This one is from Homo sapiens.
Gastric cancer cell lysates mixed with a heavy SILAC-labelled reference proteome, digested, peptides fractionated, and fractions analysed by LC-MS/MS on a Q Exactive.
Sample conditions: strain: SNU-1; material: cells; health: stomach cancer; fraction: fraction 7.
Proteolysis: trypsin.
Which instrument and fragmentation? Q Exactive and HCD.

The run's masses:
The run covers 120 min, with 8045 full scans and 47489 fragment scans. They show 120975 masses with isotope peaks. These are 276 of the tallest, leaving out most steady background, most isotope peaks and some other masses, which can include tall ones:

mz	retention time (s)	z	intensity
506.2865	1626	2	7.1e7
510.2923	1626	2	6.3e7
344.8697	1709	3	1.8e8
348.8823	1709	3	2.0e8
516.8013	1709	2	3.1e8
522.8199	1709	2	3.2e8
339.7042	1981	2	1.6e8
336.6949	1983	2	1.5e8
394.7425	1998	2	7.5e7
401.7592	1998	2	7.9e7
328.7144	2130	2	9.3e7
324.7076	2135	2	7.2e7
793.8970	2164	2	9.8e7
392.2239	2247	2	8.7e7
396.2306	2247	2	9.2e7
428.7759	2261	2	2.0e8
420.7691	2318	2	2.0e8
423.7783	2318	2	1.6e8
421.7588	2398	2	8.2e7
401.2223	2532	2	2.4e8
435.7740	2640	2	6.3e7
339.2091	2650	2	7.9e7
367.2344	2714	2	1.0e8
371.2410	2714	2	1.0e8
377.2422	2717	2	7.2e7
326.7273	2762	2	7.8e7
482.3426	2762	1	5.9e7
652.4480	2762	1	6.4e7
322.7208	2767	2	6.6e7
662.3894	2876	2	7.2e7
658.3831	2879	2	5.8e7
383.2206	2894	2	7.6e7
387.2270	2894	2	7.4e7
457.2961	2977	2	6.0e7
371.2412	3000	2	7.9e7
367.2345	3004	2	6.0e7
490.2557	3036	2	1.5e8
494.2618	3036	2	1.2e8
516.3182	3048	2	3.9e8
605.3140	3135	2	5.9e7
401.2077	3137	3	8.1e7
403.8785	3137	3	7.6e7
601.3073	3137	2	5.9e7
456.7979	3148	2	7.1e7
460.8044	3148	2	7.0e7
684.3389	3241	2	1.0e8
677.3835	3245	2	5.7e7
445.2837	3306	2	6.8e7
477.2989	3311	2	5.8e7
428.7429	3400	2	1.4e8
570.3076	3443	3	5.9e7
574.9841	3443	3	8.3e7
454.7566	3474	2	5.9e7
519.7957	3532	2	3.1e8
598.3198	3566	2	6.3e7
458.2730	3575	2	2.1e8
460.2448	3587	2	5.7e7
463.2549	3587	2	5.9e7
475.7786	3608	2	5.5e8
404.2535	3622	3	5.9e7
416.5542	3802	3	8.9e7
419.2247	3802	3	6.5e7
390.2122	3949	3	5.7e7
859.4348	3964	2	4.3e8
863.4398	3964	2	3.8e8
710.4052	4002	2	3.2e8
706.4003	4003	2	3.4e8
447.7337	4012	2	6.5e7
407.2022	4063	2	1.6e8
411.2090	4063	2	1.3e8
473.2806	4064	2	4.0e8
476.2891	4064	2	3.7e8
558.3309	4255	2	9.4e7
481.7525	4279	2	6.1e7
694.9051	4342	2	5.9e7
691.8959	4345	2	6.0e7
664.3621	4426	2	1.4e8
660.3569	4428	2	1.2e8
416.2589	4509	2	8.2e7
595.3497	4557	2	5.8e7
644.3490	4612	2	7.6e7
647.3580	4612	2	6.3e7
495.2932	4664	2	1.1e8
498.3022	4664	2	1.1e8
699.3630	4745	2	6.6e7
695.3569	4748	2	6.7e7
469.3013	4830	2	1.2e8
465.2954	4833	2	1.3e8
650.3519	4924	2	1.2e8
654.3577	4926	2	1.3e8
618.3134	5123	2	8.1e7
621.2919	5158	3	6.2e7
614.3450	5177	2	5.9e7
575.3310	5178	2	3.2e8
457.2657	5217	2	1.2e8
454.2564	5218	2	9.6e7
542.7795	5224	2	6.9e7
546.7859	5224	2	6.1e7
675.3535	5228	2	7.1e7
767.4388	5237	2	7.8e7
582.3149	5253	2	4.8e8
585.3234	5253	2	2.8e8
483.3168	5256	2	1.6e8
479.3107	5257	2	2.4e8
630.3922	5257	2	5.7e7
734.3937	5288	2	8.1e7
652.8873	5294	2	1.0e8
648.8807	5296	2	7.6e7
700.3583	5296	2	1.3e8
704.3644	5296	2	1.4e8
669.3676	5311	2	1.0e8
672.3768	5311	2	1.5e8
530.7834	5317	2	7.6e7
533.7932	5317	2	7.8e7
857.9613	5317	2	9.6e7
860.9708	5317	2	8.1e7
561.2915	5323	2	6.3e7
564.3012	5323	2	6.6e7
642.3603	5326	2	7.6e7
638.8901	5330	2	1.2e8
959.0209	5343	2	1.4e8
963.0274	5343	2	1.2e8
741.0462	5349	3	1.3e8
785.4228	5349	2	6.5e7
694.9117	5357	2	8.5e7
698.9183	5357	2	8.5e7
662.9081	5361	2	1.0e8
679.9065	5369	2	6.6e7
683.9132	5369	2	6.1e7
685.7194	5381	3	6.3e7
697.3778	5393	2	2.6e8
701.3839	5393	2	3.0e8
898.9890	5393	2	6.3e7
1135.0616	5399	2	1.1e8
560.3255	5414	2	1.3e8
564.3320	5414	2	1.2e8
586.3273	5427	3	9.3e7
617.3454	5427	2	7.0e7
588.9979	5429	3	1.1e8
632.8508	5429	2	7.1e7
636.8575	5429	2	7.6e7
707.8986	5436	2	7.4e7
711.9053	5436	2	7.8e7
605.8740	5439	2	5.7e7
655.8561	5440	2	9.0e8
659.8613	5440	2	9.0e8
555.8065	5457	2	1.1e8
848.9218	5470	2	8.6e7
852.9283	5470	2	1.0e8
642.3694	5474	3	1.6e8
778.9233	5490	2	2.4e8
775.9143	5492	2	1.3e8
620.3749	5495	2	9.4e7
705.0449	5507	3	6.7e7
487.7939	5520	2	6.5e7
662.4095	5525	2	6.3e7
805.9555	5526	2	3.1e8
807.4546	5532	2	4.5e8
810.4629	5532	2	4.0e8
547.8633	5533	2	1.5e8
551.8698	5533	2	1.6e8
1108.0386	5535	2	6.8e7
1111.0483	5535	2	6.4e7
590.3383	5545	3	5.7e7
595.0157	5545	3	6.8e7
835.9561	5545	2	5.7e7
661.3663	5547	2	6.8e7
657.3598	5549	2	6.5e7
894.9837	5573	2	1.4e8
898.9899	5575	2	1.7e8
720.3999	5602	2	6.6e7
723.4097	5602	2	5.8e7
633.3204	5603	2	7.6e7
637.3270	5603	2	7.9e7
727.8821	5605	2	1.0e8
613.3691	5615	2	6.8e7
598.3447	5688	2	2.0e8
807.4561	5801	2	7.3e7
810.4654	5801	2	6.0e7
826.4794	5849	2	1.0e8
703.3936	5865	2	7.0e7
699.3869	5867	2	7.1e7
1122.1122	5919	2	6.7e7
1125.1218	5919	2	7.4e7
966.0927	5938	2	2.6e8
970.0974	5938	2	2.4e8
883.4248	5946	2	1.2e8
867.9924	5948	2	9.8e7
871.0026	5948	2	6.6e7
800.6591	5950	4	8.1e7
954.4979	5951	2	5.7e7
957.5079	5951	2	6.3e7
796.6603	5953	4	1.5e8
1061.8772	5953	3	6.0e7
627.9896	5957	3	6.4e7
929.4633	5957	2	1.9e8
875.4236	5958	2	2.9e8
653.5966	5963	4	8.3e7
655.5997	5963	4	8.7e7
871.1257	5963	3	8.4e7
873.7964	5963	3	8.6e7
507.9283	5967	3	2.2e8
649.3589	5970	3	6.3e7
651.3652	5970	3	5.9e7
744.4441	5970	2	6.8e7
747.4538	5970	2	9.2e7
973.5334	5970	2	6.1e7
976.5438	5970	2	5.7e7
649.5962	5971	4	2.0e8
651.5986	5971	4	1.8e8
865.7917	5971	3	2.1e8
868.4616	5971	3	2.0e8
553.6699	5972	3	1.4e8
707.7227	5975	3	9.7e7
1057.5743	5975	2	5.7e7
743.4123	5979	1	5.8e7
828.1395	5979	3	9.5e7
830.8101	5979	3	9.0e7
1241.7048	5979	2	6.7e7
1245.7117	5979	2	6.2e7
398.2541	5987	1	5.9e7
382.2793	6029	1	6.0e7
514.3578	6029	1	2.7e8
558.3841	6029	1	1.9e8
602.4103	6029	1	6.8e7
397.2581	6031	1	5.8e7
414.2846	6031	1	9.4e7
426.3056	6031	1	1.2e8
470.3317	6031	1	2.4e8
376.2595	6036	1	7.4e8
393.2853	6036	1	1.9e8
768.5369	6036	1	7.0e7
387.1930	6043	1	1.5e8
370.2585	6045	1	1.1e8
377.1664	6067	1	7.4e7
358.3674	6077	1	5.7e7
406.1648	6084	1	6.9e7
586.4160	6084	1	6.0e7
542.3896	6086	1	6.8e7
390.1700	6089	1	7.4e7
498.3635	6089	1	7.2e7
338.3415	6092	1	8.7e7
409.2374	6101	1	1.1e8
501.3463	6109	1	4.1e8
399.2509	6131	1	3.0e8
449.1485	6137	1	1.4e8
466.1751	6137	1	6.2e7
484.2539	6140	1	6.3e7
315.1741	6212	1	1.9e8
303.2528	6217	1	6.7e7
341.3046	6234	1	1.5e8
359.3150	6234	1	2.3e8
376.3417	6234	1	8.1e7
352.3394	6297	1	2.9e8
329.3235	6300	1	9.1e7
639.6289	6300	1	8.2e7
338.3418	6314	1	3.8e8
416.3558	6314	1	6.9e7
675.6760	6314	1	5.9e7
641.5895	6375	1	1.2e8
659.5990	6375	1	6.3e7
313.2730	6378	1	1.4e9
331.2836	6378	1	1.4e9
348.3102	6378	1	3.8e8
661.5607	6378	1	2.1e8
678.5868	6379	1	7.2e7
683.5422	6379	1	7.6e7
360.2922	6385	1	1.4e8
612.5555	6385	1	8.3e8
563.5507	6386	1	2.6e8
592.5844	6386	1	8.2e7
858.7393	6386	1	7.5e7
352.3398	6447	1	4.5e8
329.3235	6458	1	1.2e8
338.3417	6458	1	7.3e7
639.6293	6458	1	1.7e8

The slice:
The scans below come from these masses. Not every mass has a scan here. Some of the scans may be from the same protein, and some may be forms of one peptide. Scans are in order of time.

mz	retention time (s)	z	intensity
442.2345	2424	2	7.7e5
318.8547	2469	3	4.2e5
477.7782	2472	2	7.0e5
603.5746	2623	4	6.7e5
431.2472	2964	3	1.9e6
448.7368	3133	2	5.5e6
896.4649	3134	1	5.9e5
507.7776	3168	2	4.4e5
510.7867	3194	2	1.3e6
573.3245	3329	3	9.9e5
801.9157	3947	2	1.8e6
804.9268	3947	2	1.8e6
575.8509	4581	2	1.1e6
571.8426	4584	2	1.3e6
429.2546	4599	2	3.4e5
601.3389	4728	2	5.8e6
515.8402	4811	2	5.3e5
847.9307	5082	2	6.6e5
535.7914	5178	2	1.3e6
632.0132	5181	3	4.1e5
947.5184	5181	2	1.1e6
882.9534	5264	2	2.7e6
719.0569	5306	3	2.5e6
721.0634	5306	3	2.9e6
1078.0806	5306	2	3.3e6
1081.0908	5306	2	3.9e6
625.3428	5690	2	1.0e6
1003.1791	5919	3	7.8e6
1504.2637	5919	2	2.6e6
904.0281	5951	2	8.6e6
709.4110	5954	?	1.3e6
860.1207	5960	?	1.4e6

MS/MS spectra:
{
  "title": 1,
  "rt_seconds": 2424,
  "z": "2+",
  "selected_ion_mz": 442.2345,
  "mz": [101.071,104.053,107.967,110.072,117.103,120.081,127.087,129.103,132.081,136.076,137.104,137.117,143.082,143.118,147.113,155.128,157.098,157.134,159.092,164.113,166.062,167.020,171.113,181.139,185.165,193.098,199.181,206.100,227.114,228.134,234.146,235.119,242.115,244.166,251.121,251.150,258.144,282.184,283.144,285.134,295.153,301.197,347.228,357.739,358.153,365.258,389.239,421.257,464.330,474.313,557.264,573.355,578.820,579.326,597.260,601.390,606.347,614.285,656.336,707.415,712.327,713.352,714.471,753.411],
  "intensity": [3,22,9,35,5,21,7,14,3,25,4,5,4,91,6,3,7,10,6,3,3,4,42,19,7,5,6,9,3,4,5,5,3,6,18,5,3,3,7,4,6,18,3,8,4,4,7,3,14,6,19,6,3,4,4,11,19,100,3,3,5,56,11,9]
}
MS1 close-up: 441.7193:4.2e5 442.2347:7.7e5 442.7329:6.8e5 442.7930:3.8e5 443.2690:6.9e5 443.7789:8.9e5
Assignment: GIVGGGMMR[+6.0201]
Posterior probability: 0.98
Ions assigned:
104.053,imm(M)
129.103,internal VG-CO
143.118,a2
157.098,internal VG
164.113,y1-NH3
171.113,b2
181.139,y1
295.153,y2-NH3
557.264,y5
597.260,y6-NH3
614.285,y6
713.352,y7

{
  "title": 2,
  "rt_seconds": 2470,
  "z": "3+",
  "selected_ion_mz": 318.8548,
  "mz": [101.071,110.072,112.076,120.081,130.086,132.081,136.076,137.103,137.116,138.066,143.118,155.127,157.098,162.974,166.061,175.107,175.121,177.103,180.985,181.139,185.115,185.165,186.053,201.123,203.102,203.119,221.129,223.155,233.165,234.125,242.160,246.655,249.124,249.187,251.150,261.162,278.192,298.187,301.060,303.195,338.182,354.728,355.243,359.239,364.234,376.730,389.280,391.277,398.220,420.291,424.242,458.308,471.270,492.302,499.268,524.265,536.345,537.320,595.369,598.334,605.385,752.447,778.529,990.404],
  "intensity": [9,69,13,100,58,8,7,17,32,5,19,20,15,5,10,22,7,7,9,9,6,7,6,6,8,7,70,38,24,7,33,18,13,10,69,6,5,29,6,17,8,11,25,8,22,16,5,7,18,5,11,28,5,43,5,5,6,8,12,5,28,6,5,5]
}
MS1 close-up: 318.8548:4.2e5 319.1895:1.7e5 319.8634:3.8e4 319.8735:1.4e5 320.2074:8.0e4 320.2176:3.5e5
Assignment: TTFLHISK[+8.0142]
Posterior probability: 0.99
Ions assigned:
110.072,imm(H)
120.081,imm(F)
137.116,y1-H2O
155.127,y1
175.107,a2
203.102,b2
242.160,y2
246.655,y4++
303.195,y5++
338.182,internal HIS
355.243,y3
364.234,internal LHI
376.730,y6++
398.220,internal FLH
492.302,y4
499.268,internal TFLH
605.385,y5
752.447,y6

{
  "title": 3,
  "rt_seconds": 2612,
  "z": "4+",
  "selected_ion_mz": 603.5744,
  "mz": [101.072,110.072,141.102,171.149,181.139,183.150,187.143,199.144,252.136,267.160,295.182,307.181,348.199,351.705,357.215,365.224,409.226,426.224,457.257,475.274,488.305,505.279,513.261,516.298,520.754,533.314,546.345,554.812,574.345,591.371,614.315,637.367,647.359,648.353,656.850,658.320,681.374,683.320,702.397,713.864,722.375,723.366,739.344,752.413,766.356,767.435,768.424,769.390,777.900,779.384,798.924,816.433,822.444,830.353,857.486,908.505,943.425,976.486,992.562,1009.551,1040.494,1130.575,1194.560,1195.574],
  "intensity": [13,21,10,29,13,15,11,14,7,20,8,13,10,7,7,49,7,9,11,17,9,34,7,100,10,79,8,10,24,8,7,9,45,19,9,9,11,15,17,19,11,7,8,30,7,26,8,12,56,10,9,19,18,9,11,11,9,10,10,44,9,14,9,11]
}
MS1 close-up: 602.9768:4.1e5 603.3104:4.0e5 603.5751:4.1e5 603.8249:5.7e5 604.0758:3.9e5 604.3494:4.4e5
Assignment: R[+6.0201]PAGSVQNPVYHNQPLNPAPSR[+6.0201]
Posterior probability: 0.99
Ions assigned:
101.072,imm(Q)
110.072,imm(H)
181.139,y1
267.160,y5++
348.199,y3-NH3
351.705,b7++
365.224,y3
457.257,b9++
475.274,b5
533.314,y5
546.345,a6
574.345,b6
647.359,y6
656.850,b12++
702.397,b7
713.864,b13++
769.390,b14-NH3++
777.900,b14++
816.433,b8
857.486,y8

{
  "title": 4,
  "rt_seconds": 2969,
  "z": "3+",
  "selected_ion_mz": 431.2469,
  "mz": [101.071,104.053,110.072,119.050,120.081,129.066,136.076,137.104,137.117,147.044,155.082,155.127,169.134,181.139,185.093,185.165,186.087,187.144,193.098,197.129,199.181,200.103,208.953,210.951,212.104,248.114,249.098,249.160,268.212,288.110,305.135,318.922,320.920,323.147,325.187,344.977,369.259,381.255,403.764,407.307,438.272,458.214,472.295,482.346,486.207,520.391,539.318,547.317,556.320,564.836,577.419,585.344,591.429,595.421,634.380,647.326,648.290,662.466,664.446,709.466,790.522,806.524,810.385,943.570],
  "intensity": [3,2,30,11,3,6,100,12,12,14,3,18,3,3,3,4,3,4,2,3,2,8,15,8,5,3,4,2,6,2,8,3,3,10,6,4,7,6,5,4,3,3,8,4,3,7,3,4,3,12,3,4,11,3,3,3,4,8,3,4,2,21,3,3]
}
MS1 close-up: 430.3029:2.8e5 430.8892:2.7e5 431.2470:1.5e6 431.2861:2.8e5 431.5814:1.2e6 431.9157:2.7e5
Assignment: YGQHPNIITLK[+8.0142]
Posterior probability: 0.99
Ions assigned:
101.071,imm(Q)
110.072,imm(H)
136.076,imm(Y)
137.117,y1-H2O
155.127,y1
186.087,internal GQ
193.098,a2
212.104,internal PN
268.212,y2
323.147,internal GQH
325.187,internal PNI
369.259,y3
403.764,y7++
438.272,internal PNII
458.214,a4
472.295,y8++
482.346,y4
486.207,b4
539.318,internal PNIIT
556.320,y10-NH3++
564.836,y10++
577.419,y5-H2O
595.421,y5
709.466,y6
806.524,y7
810.385,b7
943.570,y8

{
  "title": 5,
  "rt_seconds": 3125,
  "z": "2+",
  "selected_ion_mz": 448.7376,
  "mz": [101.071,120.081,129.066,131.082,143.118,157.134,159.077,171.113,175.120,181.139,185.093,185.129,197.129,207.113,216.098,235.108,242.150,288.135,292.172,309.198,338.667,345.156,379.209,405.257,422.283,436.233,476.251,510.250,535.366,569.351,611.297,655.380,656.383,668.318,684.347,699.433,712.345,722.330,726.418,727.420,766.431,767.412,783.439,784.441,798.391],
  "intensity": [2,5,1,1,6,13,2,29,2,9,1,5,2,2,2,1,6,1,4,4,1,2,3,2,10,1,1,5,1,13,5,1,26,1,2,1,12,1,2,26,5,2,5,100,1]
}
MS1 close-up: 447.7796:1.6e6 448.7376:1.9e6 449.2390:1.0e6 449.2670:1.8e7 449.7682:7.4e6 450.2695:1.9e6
Assignment: ALTTMGFR
Posterior probability: 0.99
Ions assigned:
120.081,imm(F)
157.134,a2
175.120,y1
185.129,b2
379.209,y3
510.250,y4
611.297,y5
712.345,y6

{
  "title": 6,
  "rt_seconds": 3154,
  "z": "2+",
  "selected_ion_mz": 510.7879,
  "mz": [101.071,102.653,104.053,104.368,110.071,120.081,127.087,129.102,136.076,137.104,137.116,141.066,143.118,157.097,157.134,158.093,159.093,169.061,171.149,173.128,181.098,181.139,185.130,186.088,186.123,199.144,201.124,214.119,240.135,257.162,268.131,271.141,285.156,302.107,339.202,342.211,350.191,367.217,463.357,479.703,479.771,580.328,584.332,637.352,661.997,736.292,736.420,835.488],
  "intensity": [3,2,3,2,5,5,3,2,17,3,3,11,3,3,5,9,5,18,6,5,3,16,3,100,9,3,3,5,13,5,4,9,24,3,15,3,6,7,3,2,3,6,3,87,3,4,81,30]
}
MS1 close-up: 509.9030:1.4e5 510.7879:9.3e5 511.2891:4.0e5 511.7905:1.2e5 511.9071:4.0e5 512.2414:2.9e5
Assignment: ANVVGNVWR[+6.0201]
Posterior probability: 0.99
Ions assigned:
129.102,internal VG-CO
157.097,internal VG
158.093,a2
159.093,imm(W)
169.061,b2-NH3
171.149,internal VV-CO
181.139,y1
186.088,b2
186.123,internal NV-CO
199.144,internal VV
214.119,internal NV
257.162,a3
268.131,b3-NH3
271.141,internal VGN
285.156,b3
350.191,y2-NH3
367.217,y2
580.328,y4
637.352,y5
736.420,y6
835.488,y7

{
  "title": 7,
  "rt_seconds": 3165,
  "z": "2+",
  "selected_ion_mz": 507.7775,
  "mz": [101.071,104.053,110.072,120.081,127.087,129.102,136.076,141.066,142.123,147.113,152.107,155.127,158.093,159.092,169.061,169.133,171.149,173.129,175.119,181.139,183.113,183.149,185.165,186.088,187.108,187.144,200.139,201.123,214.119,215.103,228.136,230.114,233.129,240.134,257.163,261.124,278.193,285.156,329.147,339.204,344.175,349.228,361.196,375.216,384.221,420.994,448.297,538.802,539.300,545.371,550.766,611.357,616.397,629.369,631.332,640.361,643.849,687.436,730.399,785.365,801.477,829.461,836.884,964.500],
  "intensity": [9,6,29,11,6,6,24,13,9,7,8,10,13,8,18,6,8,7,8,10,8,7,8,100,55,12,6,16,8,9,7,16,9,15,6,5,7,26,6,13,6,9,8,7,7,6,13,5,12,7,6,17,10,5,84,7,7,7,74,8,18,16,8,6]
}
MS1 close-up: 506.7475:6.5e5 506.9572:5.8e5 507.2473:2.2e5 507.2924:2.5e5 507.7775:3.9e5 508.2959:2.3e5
Against scan 6, this peptide measures about 6.02 Da lighter. Shared peaks include that scan's b2 and b3. Shifted by that mass: scan 6's y1 to 175.119, y2 to 361.196, y5 to 631.332, y6 to 730.399, y7 to 829.461.
Assignment: ANVVGNVWR
Posterior probability: 0.99
Ions assigned:
158.093,a2
159.092,imm(W)
169.061,b2-NH3
175.119,y1
186.088,b2
214.119,internal NV
257.163,a3
285.156,b3
344.175,y2-NH3
361.196,y2
384.221,b4
631.332,y5
730.399,y6
829.461,y7

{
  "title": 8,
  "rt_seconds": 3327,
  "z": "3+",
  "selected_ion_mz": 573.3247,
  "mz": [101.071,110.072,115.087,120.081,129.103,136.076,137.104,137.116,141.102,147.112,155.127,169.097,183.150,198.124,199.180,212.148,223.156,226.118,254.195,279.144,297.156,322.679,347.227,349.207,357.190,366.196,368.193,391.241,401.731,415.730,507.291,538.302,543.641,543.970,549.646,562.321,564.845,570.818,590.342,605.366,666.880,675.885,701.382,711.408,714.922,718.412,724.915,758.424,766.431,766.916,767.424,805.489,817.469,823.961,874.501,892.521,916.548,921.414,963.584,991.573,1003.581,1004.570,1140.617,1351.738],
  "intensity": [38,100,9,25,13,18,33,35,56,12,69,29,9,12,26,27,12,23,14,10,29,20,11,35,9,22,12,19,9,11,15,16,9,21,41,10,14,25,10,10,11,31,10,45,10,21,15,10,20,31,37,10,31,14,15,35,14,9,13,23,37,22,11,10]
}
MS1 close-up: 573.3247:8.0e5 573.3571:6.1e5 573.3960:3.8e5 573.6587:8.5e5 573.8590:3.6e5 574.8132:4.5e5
Assignment: APQAPLHSVVQQLHGK[+8.0142]
Posterior probability: 0.99
Ions assigned:
101.071,imm(Q)
110.072,imm(H)
137.116,y1-H2O
141.102,a2
155.127,y1
169.097,b2
198.124,internal PQ-CO
212.148,y2
226.118,internal PQ
279.144,b3-H2O
297.156,b3
349.207,y3
368.193,b4
507.291,internal PQAPL
549.646,y15+++
570.818,y10++
590.342,y5
666.880,y12-H2O++
675.885,y12++
701.382,y6-NH3
711.408,y13++
718.412,y6
766.431,y14-H2O++
766.916,y14-NH3++
767.424,y14-NH3++ isotope
817.469,y7
823.961,y15++
916.548,y8
1003.581,y9
1140.617,y10
1351.738,b13-H2O

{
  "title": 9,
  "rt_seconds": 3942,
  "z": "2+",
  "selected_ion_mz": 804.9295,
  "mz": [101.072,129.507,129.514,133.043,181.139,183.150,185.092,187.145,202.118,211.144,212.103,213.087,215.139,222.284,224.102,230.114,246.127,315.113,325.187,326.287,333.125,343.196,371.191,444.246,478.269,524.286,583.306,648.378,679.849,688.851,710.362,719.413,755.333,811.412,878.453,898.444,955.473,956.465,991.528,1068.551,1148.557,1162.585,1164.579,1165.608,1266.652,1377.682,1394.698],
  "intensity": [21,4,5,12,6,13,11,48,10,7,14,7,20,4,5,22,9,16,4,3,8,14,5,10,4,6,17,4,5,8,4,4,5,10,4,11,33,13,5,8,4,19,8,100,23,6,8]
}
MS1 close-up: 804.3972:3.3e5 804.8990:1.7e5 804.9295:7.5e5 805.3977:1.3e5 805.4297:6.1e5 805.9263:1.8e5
Assignment: TIQTPIGSTWNTQR[+6.0201]
Posterior probability: 0.99
Ions assigned:
101.072,imm(Q)
181.139,y1
183.150,internal PI-CO
187.145,a2
202.118,internal QT-CO
211.144,internal PI
212.103,internal QT-H2O
215.139,b2
230.114,internal QT
325.187,b3-H2O
343.196,b3
444.246,b4
524.286,y4
583.306,y10++
688.851,y12-H2O++
710.362,y5
811.412,y6
898.444,y7
955.473,y8
1068.551,y9
1165.608,y10
1266.652,y11
1377.682,y12-NH3
1394.698,y12

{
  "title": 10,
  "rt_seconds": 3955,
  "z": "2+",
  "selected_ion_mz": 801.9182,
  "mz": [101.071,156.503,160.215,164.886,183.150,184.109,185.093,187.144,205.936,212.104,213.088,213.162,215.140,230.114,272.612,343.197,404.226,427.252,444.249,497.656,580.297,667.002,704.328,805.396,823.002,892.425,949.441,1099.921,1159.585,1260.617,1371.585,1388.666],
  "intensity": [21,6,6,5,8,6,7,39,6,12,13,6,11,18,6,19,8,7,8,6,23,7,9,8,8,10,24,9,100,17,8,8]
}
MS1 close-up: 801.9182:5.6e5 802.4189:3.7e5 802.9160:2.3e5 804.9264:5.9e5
Compared with scan 9, this peptide measures about 6.02 Da lighter. The peaks in common include that scan's b2, b3 and b4. Moved by the same mass, divided by the ion's charge: scan 9's y6 to 805.396, y7 to 892.425, y8 to 949.441, y10 to 1159.585, y10++ to 580.297.
Assignment: TIQTPIGSTWNTQR
Posterior probability: 0.99
Ions assigned:
101.071,imm(Q)
187.144,a2
212.104,internal QT-H2O
215.140,b2
230.114,internal QT
343.197,b3
404.226,y3
444.249,b4
580.297,y10++
805.396,y6
892.425,y7
949.441,y8
1159.585,y10
1260.617,y11

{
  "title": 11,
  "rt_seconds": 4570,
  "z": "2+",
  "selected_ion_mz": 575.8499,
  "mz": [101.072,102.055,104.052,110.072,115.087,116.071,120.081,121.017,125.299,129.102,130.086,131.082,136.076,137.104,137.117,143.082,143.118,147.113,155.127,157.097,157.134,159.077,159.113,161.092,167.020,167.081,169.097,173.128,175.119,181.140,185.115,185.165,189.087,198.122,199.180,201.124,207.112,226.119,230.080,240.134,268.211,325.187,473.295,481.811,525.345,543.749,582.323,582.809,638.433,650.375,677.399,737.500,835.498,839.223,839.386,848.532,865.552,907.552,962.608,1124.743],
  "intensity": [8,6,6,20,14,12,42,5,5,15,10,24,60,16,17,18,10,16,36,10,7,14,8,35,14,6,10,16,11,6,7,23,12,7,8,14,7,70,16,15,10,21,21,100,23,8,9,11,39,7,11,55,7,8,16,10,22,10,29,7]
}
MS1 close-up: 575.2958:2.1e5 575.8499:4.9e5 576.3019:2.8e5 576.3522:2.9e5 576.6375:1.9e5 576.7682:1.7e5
Assignment: TSPQVLGSILK[+8.0142]
Posterior probability: 0.99
Ions assigned:
101.072,imm(Q)
137.117,y1-H2O
155.127,y1
161.092,a2
189.087,b2
268.211,y2
325.187,internal PQV
473.295,y9-NH3++
481.811,y9++
525.345,y5
582.323,internal PQVLGS
638.433,y6
737.500,y7
848.532,y8-NH3
865.552,y8
962.608,y9

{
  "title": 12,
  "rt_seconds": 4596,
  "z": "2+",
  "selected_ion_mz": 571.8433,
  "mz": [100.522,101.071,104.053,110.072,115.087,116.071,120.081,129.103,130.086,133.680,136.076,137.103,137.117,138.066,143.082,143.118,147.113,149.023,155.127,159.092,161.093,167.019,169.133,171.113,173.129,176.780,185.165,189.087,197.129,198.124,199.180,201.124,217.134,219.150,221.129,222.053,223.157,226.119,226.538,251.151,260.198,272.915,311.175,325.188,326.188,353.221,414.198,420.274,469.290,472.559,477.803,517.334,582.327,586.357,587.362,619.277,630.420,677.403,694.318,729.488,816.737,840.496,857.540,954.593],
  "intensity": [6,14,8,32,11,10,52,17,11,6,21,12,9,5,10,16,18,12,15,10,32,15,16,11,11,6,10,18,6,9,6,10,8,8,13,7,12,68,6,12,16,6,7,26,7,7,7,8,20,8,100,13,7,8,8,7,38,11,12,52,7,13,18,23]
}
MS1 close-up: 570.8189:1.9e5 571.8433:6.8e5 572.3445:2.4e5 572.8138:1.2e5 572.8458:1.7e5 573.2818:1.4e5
Compared with scan 11, this peptide measures about 8.01 Da lighter. The peaks in common include scan 11's b2. Moved by the same mass: scan 11's y1 to 147.113, y2 to 260.198, y5 to 517.334, y6 to 630.420, y7 to 729.488.
Assignment: TSPQVLGSILK
Posterior probability: 0.99
Ions assigned:
101.071,imm(Q)
129.103,y1-H2O
130.086,y1-NH3
147.113,y1
161.093,a2
189.087,b2
260.198,y2
325.188,internal PQV
414.198,b4
420.274,y8-H2O++
469.290,y9-NH3++
477.803,y9++
517.334,y5
582.327,internal PQVLGS
630.420,y6
729.488,y7
857.540,y8
954.593,y9

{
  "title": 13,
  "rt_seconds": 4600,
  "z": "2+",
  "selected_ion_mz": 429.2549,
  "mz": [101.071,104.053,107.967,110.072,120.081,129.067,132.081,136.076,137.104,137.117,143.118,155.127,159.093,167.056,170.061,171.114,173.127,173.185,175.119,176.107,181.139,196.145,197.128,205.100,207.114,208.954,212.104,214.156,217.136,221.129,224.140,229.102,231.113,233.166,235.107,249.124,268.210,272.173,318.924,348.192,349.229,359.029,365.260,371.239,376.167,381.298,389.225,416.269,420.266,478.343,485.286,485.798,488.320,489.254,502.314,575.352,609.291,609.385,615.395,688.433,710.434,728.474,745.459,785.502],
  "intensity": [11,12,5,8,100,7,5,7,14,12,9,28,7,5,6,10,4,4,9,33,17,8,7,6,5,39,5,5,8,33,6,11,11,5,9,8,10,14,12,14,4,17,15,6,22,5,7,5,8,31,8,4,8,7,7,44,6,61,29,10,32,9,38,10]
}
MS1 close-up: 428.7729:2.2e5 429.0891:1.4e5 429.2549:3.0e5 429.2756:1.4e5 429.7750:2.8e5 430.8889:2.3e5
Assignment: FTMLALR[+6.0201]
Posterior probability: 0.99
Ions assigned:
104.053,imm(M)
120.081,imm(F)
181.139,y1
221.129,a2
231.113,b2-H2O
249.124,b2
365.260,y3
478.343,y4
609.385,y5
710.434,y6

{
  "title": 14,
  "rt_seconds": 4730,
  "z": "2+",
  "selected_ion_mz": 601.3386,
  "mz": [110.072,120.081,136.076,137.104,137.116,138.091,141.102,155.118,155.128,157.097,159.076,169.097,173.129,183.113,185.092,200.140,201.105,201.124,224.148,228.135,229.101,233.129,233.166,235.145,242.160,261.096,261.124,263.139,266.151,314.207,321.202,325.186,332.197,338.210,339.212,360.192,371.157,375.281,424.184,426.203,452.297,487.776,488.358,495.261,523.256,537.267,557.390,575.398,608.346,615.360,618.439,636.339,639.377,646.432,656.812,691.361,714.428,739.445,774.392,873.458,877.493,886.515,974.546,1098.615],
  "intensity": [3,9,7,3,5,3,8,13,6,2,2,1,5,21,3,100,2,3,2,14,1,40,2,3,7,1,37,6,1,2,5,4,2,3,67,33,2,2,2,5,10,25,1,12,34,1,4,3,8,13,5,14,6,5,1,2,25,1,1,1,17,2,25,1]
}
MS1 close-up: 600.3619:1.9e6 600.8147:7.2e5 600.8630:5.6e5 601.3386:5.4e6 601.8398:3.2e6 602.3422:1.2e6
Assignment: NLPYVYIPSK[+8.0142]
Posterior probability: 0.99
Ions assigned:
136.076,imm(Y)
137.116,y1-H2O
155.128,y1
157.097,internal PS-CO
185.092,internal PS
200.140,a2
224.148,y2-H2O
228.135,b2
233.129,internal PY-CO
235.145,internal YV-CO
242.160,y2
261.124,internal PY
263.139,internal YV
321.202,y3-H2O
325.186,b3
339.212,y3
360.192,internal PYV
426.203,internal YVY
452.297,y4
487.776,y8++
523.256,internal PYVY
615.360,y5
636.339,internal PYVYI
714.428,y6
877.493,y7
974.546,y8

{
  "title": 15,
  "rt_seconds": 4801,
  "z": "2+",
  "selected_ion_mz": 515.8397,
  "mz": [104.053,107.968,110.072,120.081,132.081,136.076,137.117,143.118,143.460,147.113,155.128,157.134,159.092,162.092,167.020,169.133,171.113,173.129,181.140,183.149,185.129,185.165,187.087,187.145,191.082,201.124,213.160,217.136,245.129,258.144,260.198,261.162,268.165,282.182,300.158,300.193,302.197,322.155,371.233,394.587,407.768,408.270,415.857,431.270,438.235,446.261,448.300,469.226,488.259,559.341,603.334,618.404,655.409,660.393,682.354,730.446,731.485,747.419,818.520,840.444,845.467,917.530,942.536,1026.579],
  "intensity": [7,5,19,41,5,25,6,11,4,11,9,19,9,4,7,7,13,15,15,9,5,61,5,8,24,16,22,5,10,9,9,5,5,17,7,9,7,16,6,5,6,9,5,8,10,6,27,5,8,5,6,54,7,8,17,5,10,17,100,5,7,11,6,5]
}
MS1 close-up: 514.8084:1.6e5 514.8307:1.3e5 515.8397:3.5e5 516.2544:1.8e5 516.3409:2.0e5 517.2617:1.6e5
Assignment: VLSIGLPVAR[+6.0201]
Posterior probability: 0.99
Ions assigned:
181.140,y1
185.165,a2
213.160,b2
258.144,internal SIG
268.165,internal GLP
282.182,b3-H2O
300.193,b3
431.270,y4-NH3
448.300,y4
618.404,y6
731.485,y7
818.520,y8

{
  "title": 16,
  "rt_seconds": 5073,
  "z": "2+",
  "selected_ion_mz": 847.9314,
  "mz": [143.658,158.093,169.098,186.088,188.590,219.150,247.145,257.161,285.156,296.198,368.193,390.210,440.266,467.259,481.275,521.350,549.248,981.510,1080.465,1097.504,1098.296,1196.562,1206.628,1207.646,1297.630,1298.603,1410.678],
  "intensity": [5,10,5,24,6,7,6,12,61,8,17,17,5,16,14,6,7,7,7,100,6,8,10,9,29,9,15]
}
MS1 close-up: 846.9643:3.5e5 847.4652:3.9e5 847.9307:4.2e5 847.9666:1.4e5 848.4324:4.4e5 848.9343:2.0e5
Assignment: NAVITVPAYFNDSQR
Posterior probability: 0.90
Ions assigned:
158.093,a2
169.098,internal PA
186.088,b2
257.161,a3
285.156,b3
390.210,y3
481.275,b5-H2O
549.248,y9++
1080.465,y9-NH3
1097.504,y9
1196.562,y10
1297.630,y11
1410.678,y12

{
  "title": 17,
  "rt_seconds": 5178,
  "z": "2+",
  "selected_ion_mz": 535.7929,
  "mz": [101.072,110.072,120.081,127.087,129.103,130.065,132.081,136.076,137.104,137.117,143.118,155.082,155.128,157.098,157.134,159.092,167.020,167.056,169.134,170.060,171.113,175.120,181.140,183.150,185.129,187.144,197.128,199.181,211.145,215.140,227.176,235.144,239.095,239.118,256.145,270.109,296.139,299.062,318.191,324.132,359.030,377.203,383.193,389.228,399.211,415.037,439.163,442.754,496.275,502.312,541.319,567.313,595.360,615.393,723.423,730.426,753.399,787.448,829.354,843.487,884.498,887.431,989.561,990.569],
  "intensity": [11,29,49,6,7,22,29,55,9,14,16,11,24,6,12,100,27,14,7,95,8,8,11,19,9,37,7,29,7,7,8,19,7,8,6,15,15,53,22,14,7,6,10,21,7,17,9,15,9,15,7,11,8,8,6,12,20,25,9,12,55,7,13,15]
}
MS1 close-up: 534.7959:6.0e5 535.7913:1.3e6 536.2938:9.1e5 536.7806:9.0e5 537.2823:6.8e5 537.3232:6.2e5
Assignment: WPGDILAYK[+8.0142]
Posterior probability: 0.99
Ions assigned:
136.076,imm(Y)
137.117,y1-H2O
155.128,y1
159.092,imm(W)
256.145,a2
270.109,internal PGD
318.191,y2
383.193,internal PGDI
389.228,y3
442.754,y8++
496.275,internal PGDIL
502.312,y4
567.313,internal PGDILA
615.393,y5
730.426,y6
753.399,b7
787.448,y7
884.498,y8

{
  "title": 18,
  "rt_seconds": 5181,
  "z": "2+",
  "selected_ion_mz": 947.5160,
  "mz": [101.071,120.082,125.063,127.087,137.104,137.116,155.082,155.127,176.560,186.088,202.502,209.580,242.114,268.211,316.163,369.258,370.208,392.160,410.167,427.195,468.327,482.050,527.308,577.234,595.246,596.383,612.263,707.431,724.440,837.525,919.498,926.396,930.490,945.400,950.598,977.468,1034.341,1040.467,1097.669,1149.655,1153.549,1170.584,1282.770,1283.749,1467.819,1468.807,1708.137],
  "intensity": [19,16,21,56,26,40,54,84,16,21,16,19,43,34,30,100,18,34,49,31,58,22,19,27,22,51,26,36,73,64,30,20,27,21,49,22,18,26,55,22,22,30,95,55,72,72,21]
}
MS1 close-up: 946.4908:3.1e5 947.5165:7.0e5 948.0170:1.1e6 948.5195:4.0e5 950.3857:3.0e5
Assignment: GPSGQGQGQFLIQQVTLK[+8.0142]
Posterior probability: 0.99
Ions assigned:
101.071,imm(Q)
120.082,imm(F)
127.087,a2
137.116,y1-H2O
155.082,b2
155.127,y1
186.088,internal GQ
242.114,b3
268.211,y2
369.258,y3
370.208,internal IQQ
410.167,b5-NH3
427.195,b5
468.327,y4
595.246,b7-NH3
596.383,y5
612.263,b7
707.431,y6-NH3
724.440,y6
837.525,y7
926.396,b10-H2O
950.598,y8
1040.467,b11-NH3
1097.669,y9
1153.549,b12-NH3
1170.584,b12
1282.770,y11
1467.819,y13

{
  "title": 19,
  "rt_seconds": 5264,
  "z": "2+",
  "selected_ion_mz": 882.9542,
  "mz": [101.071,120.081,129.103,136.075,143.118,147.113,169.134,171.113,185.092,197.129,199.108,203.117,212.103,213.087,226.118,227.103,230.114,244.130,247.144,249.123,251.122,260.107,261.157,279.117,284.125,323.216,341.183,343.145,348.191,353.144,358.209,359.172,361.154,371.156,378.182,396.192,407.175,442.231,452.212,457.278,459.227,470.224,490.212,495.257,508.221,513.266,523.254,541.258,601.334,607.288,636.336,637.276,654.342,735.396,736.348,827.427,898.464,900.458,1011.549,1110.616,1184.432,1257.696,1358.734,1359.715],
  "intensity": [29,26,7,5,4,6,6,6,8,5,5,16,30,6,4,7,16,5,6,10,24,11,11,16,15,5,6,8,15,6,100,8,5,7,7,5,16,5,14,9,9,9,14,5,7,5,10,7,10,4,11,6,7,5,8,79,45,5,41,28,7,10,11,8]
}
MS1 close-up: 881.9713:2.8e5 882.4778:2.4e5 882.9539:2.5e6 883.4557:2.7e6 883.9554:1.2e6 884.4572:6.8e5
Assignment: FMQTFVLAPEGSVPNK
Posterior probability: 0.99
Ions assigned:
101.071,imm(Q)
120.081,imm(F)
129.103,y1-H2O
147.113,y1
169.134,internal VP-CO
197.129,internal VP
199.108,internal PE-CO
212.103,internal PN
227.103,internal PE
230.114,internal QT
244.130,y2-NH3
247.144,internal FV
249.123,internal TF
251.122,a2
260.107,internal MQ
261.157,y2
279.117,b2
284.125,internal PEG
341.183,y3-NH3
343.145,internal MQT-H2O
348.191,internal TFV
358.209,y3
361.154,internal MQT
371.156,internal PEGS
407.175,b3
457.278,y4
470.224,internal PEGSV
490.212,b4-H2O
508.221,b4
601.334,y6
637.276,b5-H2O
736.348,b6-H2O
827.427,y8
898.464,y9
1011.549,y10
1110.616,y11
1257.696,y12
1358.734,y13

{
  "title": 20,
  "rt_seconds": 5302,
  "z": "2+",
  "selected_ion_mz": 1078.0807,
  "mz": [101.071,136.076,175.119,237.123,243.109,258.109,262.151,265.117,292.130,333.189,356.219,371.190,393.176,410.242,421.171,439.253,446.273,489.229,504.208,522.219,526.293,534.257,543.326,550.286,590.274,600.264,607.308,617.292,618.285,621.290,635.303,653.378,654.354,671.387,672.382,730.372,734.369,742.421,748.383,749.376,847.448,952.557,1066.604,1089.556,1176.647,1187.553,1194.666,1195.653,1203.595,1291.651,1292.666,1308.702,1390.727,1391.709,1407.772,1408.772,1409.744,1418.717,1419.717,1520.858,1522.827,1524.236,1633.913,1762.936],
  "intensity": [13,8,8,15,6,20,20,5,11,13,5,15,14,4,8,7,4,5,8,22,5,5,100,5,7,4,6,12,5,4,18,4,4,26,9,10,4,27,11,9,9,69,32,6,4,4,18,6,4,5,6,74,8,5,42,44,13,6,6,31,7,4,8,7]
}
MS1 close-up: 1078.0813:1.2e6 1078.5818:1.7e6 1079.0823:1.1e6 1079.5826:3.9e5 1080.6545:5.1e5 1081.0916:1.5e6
Assignment: TYQELLVNQNPIAQPLASR
Posterior probability: 0.99
Ions assigned:
101.071,imm(Q)
136.076,imm(Y)
175.119,y1
237.123,a2
243.109,internal NQ
258.109,internal QE
262.151,y2
265.117,b2
292.130,internal YQ
333.189,y3
356.219,internal ELL
371.190,internal QEL
393.176,b3
410.242,internal PIAQ
421.171,internal YQE
446.273,y4
504.208,b4-H2O
522.219,b4
526.293,y5-NH3
534.257,internal YQEL
543.326,y5
607.308,a5
617.292,b5-H2O
618.285,b5-NH3
635.303,b5
653.378,y6-H2O
654.354,y6-NH3
671.387,y6
730.372,b6-H2O
742.421,y7
748.383,b6
847.448,b7
952.557,y9
1066.604,y10
1089.556,b9
1176.647,y11-H2O
1194.666,y11
1203.595,b10
1308.702,y12
1390.727,y13-NH3
1407.772,y13
1408.772,y13 isotope
1520.858,y14

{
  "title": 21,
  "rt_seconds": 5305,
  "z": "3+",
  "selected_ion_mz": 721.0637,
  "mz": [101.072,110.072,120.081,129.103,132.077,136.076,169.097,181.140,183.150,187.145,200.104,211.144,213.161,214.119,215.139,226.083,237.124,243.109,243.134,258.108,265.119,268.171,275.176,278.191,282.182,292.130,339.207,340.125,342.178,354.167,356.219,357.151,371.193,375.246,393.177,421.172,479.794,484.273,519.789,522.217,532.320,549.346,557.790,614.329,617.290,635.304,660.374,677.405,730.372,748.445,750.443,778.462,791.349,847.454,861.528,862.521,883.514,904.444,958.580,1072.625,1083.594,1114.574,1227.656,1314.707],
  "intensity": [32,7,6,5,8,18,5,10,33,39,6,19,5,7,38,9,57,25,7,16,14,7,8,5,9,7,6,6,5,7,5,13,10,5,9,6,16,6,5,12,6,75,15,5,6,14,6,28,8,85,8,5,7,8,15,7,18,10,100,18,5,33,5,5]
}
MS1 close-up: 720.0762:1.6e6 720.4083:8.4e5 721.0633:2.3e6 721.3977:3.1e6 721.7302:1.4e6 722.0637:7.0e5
Against scan 20, the neutral mass is about 6.02 Da heavier. The peaks in common include scan 20's b2, b3, b4, b5 and b7. Shifted by that mass: scan 20's y1 to 181.140, y2 to 268.171, y3 to 339.207, y5 to 549.346, y6 to 677.405.
Assignment: TYQELLVNQNPIAQPLASR[+6.0201]
Posterior probability: 0.99
Ions assigned:
101.072,imm(Q)
136.076,imm(Y)
181.140,y1
183.150,internal PI-CO
200.104,internal AQ
211.144,internal PI
213.161,internal LV
214.119,internal VN
215.139,internal EL-CO
237.124,a2
243.109,internal NQ
243.134,internal EL
258.108,internal QE
265.119,b2
268.171,y2
275.176,y5++
282.182,internal PIA
292.130,internal YQ
339.207,y3
342.178,internal VNQ
356.219,internal ELL
357.151,internal NQN
371.193,internal QEL
393.177,b3
421.172,internal YQE
479.794,y9++
522.217,b4
532.320,y5-NH3
549.346,y5
617.290,b5-H2O
635.304,b5
660.374,y6-NH3
677.405,y6
730.372,b6-H2O
748.445,y7
847.454,b7
861.528,y8
958.580,y9
1072.625,y10

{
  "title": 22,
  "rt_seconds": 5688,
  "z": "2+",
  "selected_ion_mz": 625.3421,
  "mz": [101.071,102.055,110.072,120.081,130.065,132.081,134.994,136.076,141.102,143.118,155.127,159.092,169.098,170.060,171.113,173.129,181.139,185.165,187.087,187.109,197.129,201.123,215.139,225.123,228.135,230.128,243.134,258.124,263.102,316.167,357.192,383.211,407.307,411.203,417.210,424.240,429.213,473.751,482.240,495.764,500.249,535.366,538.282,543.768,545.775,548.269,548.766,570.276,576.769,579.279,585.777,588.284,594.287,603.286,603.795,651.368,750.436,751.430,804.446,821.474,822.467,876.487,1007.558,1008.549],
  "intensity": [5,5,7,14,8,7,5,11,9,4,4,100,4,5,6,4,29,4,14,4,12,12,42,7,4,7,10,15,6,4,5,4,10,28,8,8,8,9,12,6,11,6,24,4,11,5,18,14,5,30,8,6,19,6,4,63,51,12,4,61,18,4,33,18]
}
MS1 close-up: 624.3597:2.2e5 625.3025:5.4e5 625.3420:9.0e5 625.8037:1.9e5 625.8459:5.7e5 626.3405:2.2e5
Assignment: ELWAVLNGWR[+6.0201]
Posterior probability: 0.99
Ions assigned:
102.055,a1
143.118,internal AV-CO
159.092,imm(W)
171.113,internal AV
181.139,y1
215.139,a2
225.123,b2-H2O
228.135,internal LN
230.128,internal WA-CO
243.134,b2
258.124,internal WA
357.192,internal WAV
411.203,b3-H2O
424.240,y3
429.213,b3
482.240,b4-H2O
495.764,y8-NH3++
500.249,b4
538.282,y4
651.368,y5
750.436,y6
804.446,y7-NH3
821.474,y7
1007.558,y8

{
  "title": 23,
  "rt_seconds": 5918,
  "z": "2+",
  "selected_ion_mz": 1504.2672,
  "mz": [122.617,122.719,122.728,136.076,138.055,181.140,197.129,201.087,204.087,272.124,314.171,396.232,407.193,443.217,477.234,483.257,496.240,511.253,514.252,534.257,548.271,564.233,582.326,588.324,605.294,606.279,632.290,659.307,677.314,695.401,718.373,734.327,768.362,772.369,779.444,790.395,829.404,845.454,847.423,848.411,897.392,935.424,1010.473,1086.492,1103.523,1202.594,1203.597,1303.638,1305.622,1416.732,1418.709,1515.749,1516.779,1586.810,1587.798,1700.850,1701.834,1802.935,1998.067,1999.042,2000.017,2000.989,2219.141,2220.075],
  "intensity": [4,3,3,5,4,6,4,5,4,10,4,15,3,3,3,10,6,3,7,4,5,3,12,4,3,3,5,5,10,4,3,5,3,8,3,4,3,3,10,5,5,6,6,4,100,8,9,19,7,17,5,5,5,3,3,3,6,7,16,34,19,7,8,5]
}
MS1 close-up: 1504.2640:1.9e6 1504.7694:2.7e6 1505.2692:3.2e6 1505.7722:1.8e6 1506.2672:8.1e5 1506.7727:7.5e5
Assignment: EIAEAYLGYPVTNAVITVPAYFNDSQR[+6.0201]
Posterior probability: 0.99
Ions assigned:
136.076,imm(Y)
181.140,y1
197.129,internal PV
201.087,internal AE
272.124,internal AEA
314.171,b3
396.232,y3
443.217,b4
477.234,internal EAYL
483.257,internal PVTNA
496.240,b5-H2O
511.253,y4
514.252,b5
582.326,internal PVTNAV
659.307,b6-H2O
677.314,b6
772.369,y6
790.395,b7
829.404,b8-H2O
847.423,b8
935.424,y7
1010.473,b9
1086.492,y9-NH3
1103.523,y9
1202.594,y10
1203.597,y10 isotope
1303.638,y11
1416.732,y12
1586.810,y14
1700.850,y15
1998.067,y18
2219.141,b21-NH3

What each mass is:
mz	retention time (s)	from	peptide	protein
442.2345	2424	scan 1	GIVGGGMMR[+6.0201]	G3BP2
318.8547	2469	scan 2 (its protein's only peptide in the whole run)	TTFLHISK[+8.0142]	AGPAT2 (rests on one peptide)
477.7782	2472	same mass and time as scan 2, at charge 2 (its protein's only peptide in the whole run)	TTFLHISK[+8.0142]	AGPAT2 (rests on one peptide)
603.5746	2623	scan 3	R[+6.0201]PAGSVQNPVYHNQPLNPAPSR[+6.0201]	EGFR
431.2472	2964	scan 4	YGQHPNIITLK[+8.0142]	RPS6KA1 (or a close relative)
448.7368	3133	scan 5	ALTTMGFR	SRI
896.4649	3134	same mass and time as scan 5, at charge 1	ALTTMGFR	SRI
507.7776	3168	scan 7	ANVVGNVWR	MOGS
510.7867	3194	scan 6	ANVVGNVWR[+6.0201]	MOGS
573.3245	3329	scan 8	APQAPLHSVVQQLHGK[+8.0142]	RPS6KA1
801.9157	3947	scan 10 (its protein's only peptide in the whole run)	TIQTPIGSTWNTQR	UTP14A (or a close relative) (rests on one peptide)
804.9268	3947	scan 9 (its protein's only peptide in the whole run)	TIQTPIGSTWNTQR[+6.0201]	UTP14A (or a close relative) (rests on one peptide)
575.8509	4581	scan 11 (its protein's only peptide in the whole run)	TSPQVLGSILK[+8.0142]	NUFIP2 (rests on one peptide)
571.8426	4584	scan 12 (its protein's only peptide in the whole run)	TSPQVLGSILK	NUFIP2 (rests on one peptide)
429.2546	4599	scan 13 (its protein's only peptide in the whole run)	FTMLALR[+6.0201]	CYP2S1 (rests on one peptide)
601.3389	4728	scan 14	NLPYVYIPSK[+8.0142]	NHP2
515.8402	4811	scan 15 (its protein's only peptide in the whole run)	VLSIGLPVAR[+6.0201]	MON2 (rests on one peptide)
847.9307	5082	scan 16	NAVITVPAYFNDSQR	HSPA1A (or a close relative)
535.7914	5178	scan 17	WPGDILAYK[+8.0142]	ABCF2
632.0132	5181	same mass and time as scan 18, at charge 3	GPSGQGQGQFLIQQVTLK[+8.0142]	MOGS
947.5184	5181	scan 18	GPSGQGQGQFLIQQVTLK[+8.0142]	MOGS
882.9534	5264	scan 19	FMQTFVLAPEGSVPNK	G3BP2
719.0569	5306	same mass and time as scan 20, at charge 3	TYQELLVNQNPIAQPLASR	NHP2
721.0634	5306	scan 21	TYQELLVNQNPIAQPLASR[+6.0201]	NHP2
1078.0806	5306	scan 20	TYQELLVNQNPIAQPLASR	NHP2
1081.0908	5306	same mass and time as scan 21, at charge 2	TYQELLVNQNPIAQPLASR[+6.0201]	NHP2
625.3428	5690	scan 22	ELWAVLNGWR[+6.0201]	SRI
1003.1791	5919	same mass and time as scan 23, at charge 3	EIAEAYLGYPVTNAVITVPAYFNDSQR[+6.0201]	HSPA1A
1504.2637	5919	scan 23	EIAEAYLGYPVTNAVITVPAYFNDSQR[+6.0201]	HSPA1A
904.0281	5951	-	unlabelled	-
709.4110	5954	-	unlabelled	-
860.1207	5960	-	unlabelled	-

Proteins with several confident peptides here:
- Scans 1 and 19: 2 peptides of Ras GTPase-activating protein-binding protein 2 (G3BP2, Q9UN86). These scans cover residues 108-123 and 439-447 of its 482 residues.
- Scans 4 and 8: 2 peptides of Ribosomal protein S6 kinase alpha-1 (RPS6KA1, Q15418). These scans cover residues 395-410 and 466-476 of its 735 residues. 1 of the peptides could also come from a close relative.
- Scans 5 and 22: 2 peptides of Sorcin (SRI, P30626). These scans cover residues 97-106 and 128-135 of its 198 residues.
- Scans 6, 7 and 18: 2 peptides of Mannosyl-oligosaccharide glucosidase (MOGS, Q13724). These scans cover residues 310-327 and 789-797 of its 837 residues.
- Scans 14, 20 and 21: 2 peptides of H/ACA ribonucleoprotein complex subunit 2 (NHP2, Q9NX24). These scans cover residues 23-41 and 102-111 of its 153 residues.
- Scans 16 and 23: 2 peptides of Heat shock 70 kDa protein 1A (HSPA1A, P0DMV8). These scans cover residues 129-155 of its 641 residues. 1 of the peptides could also come from a close relative.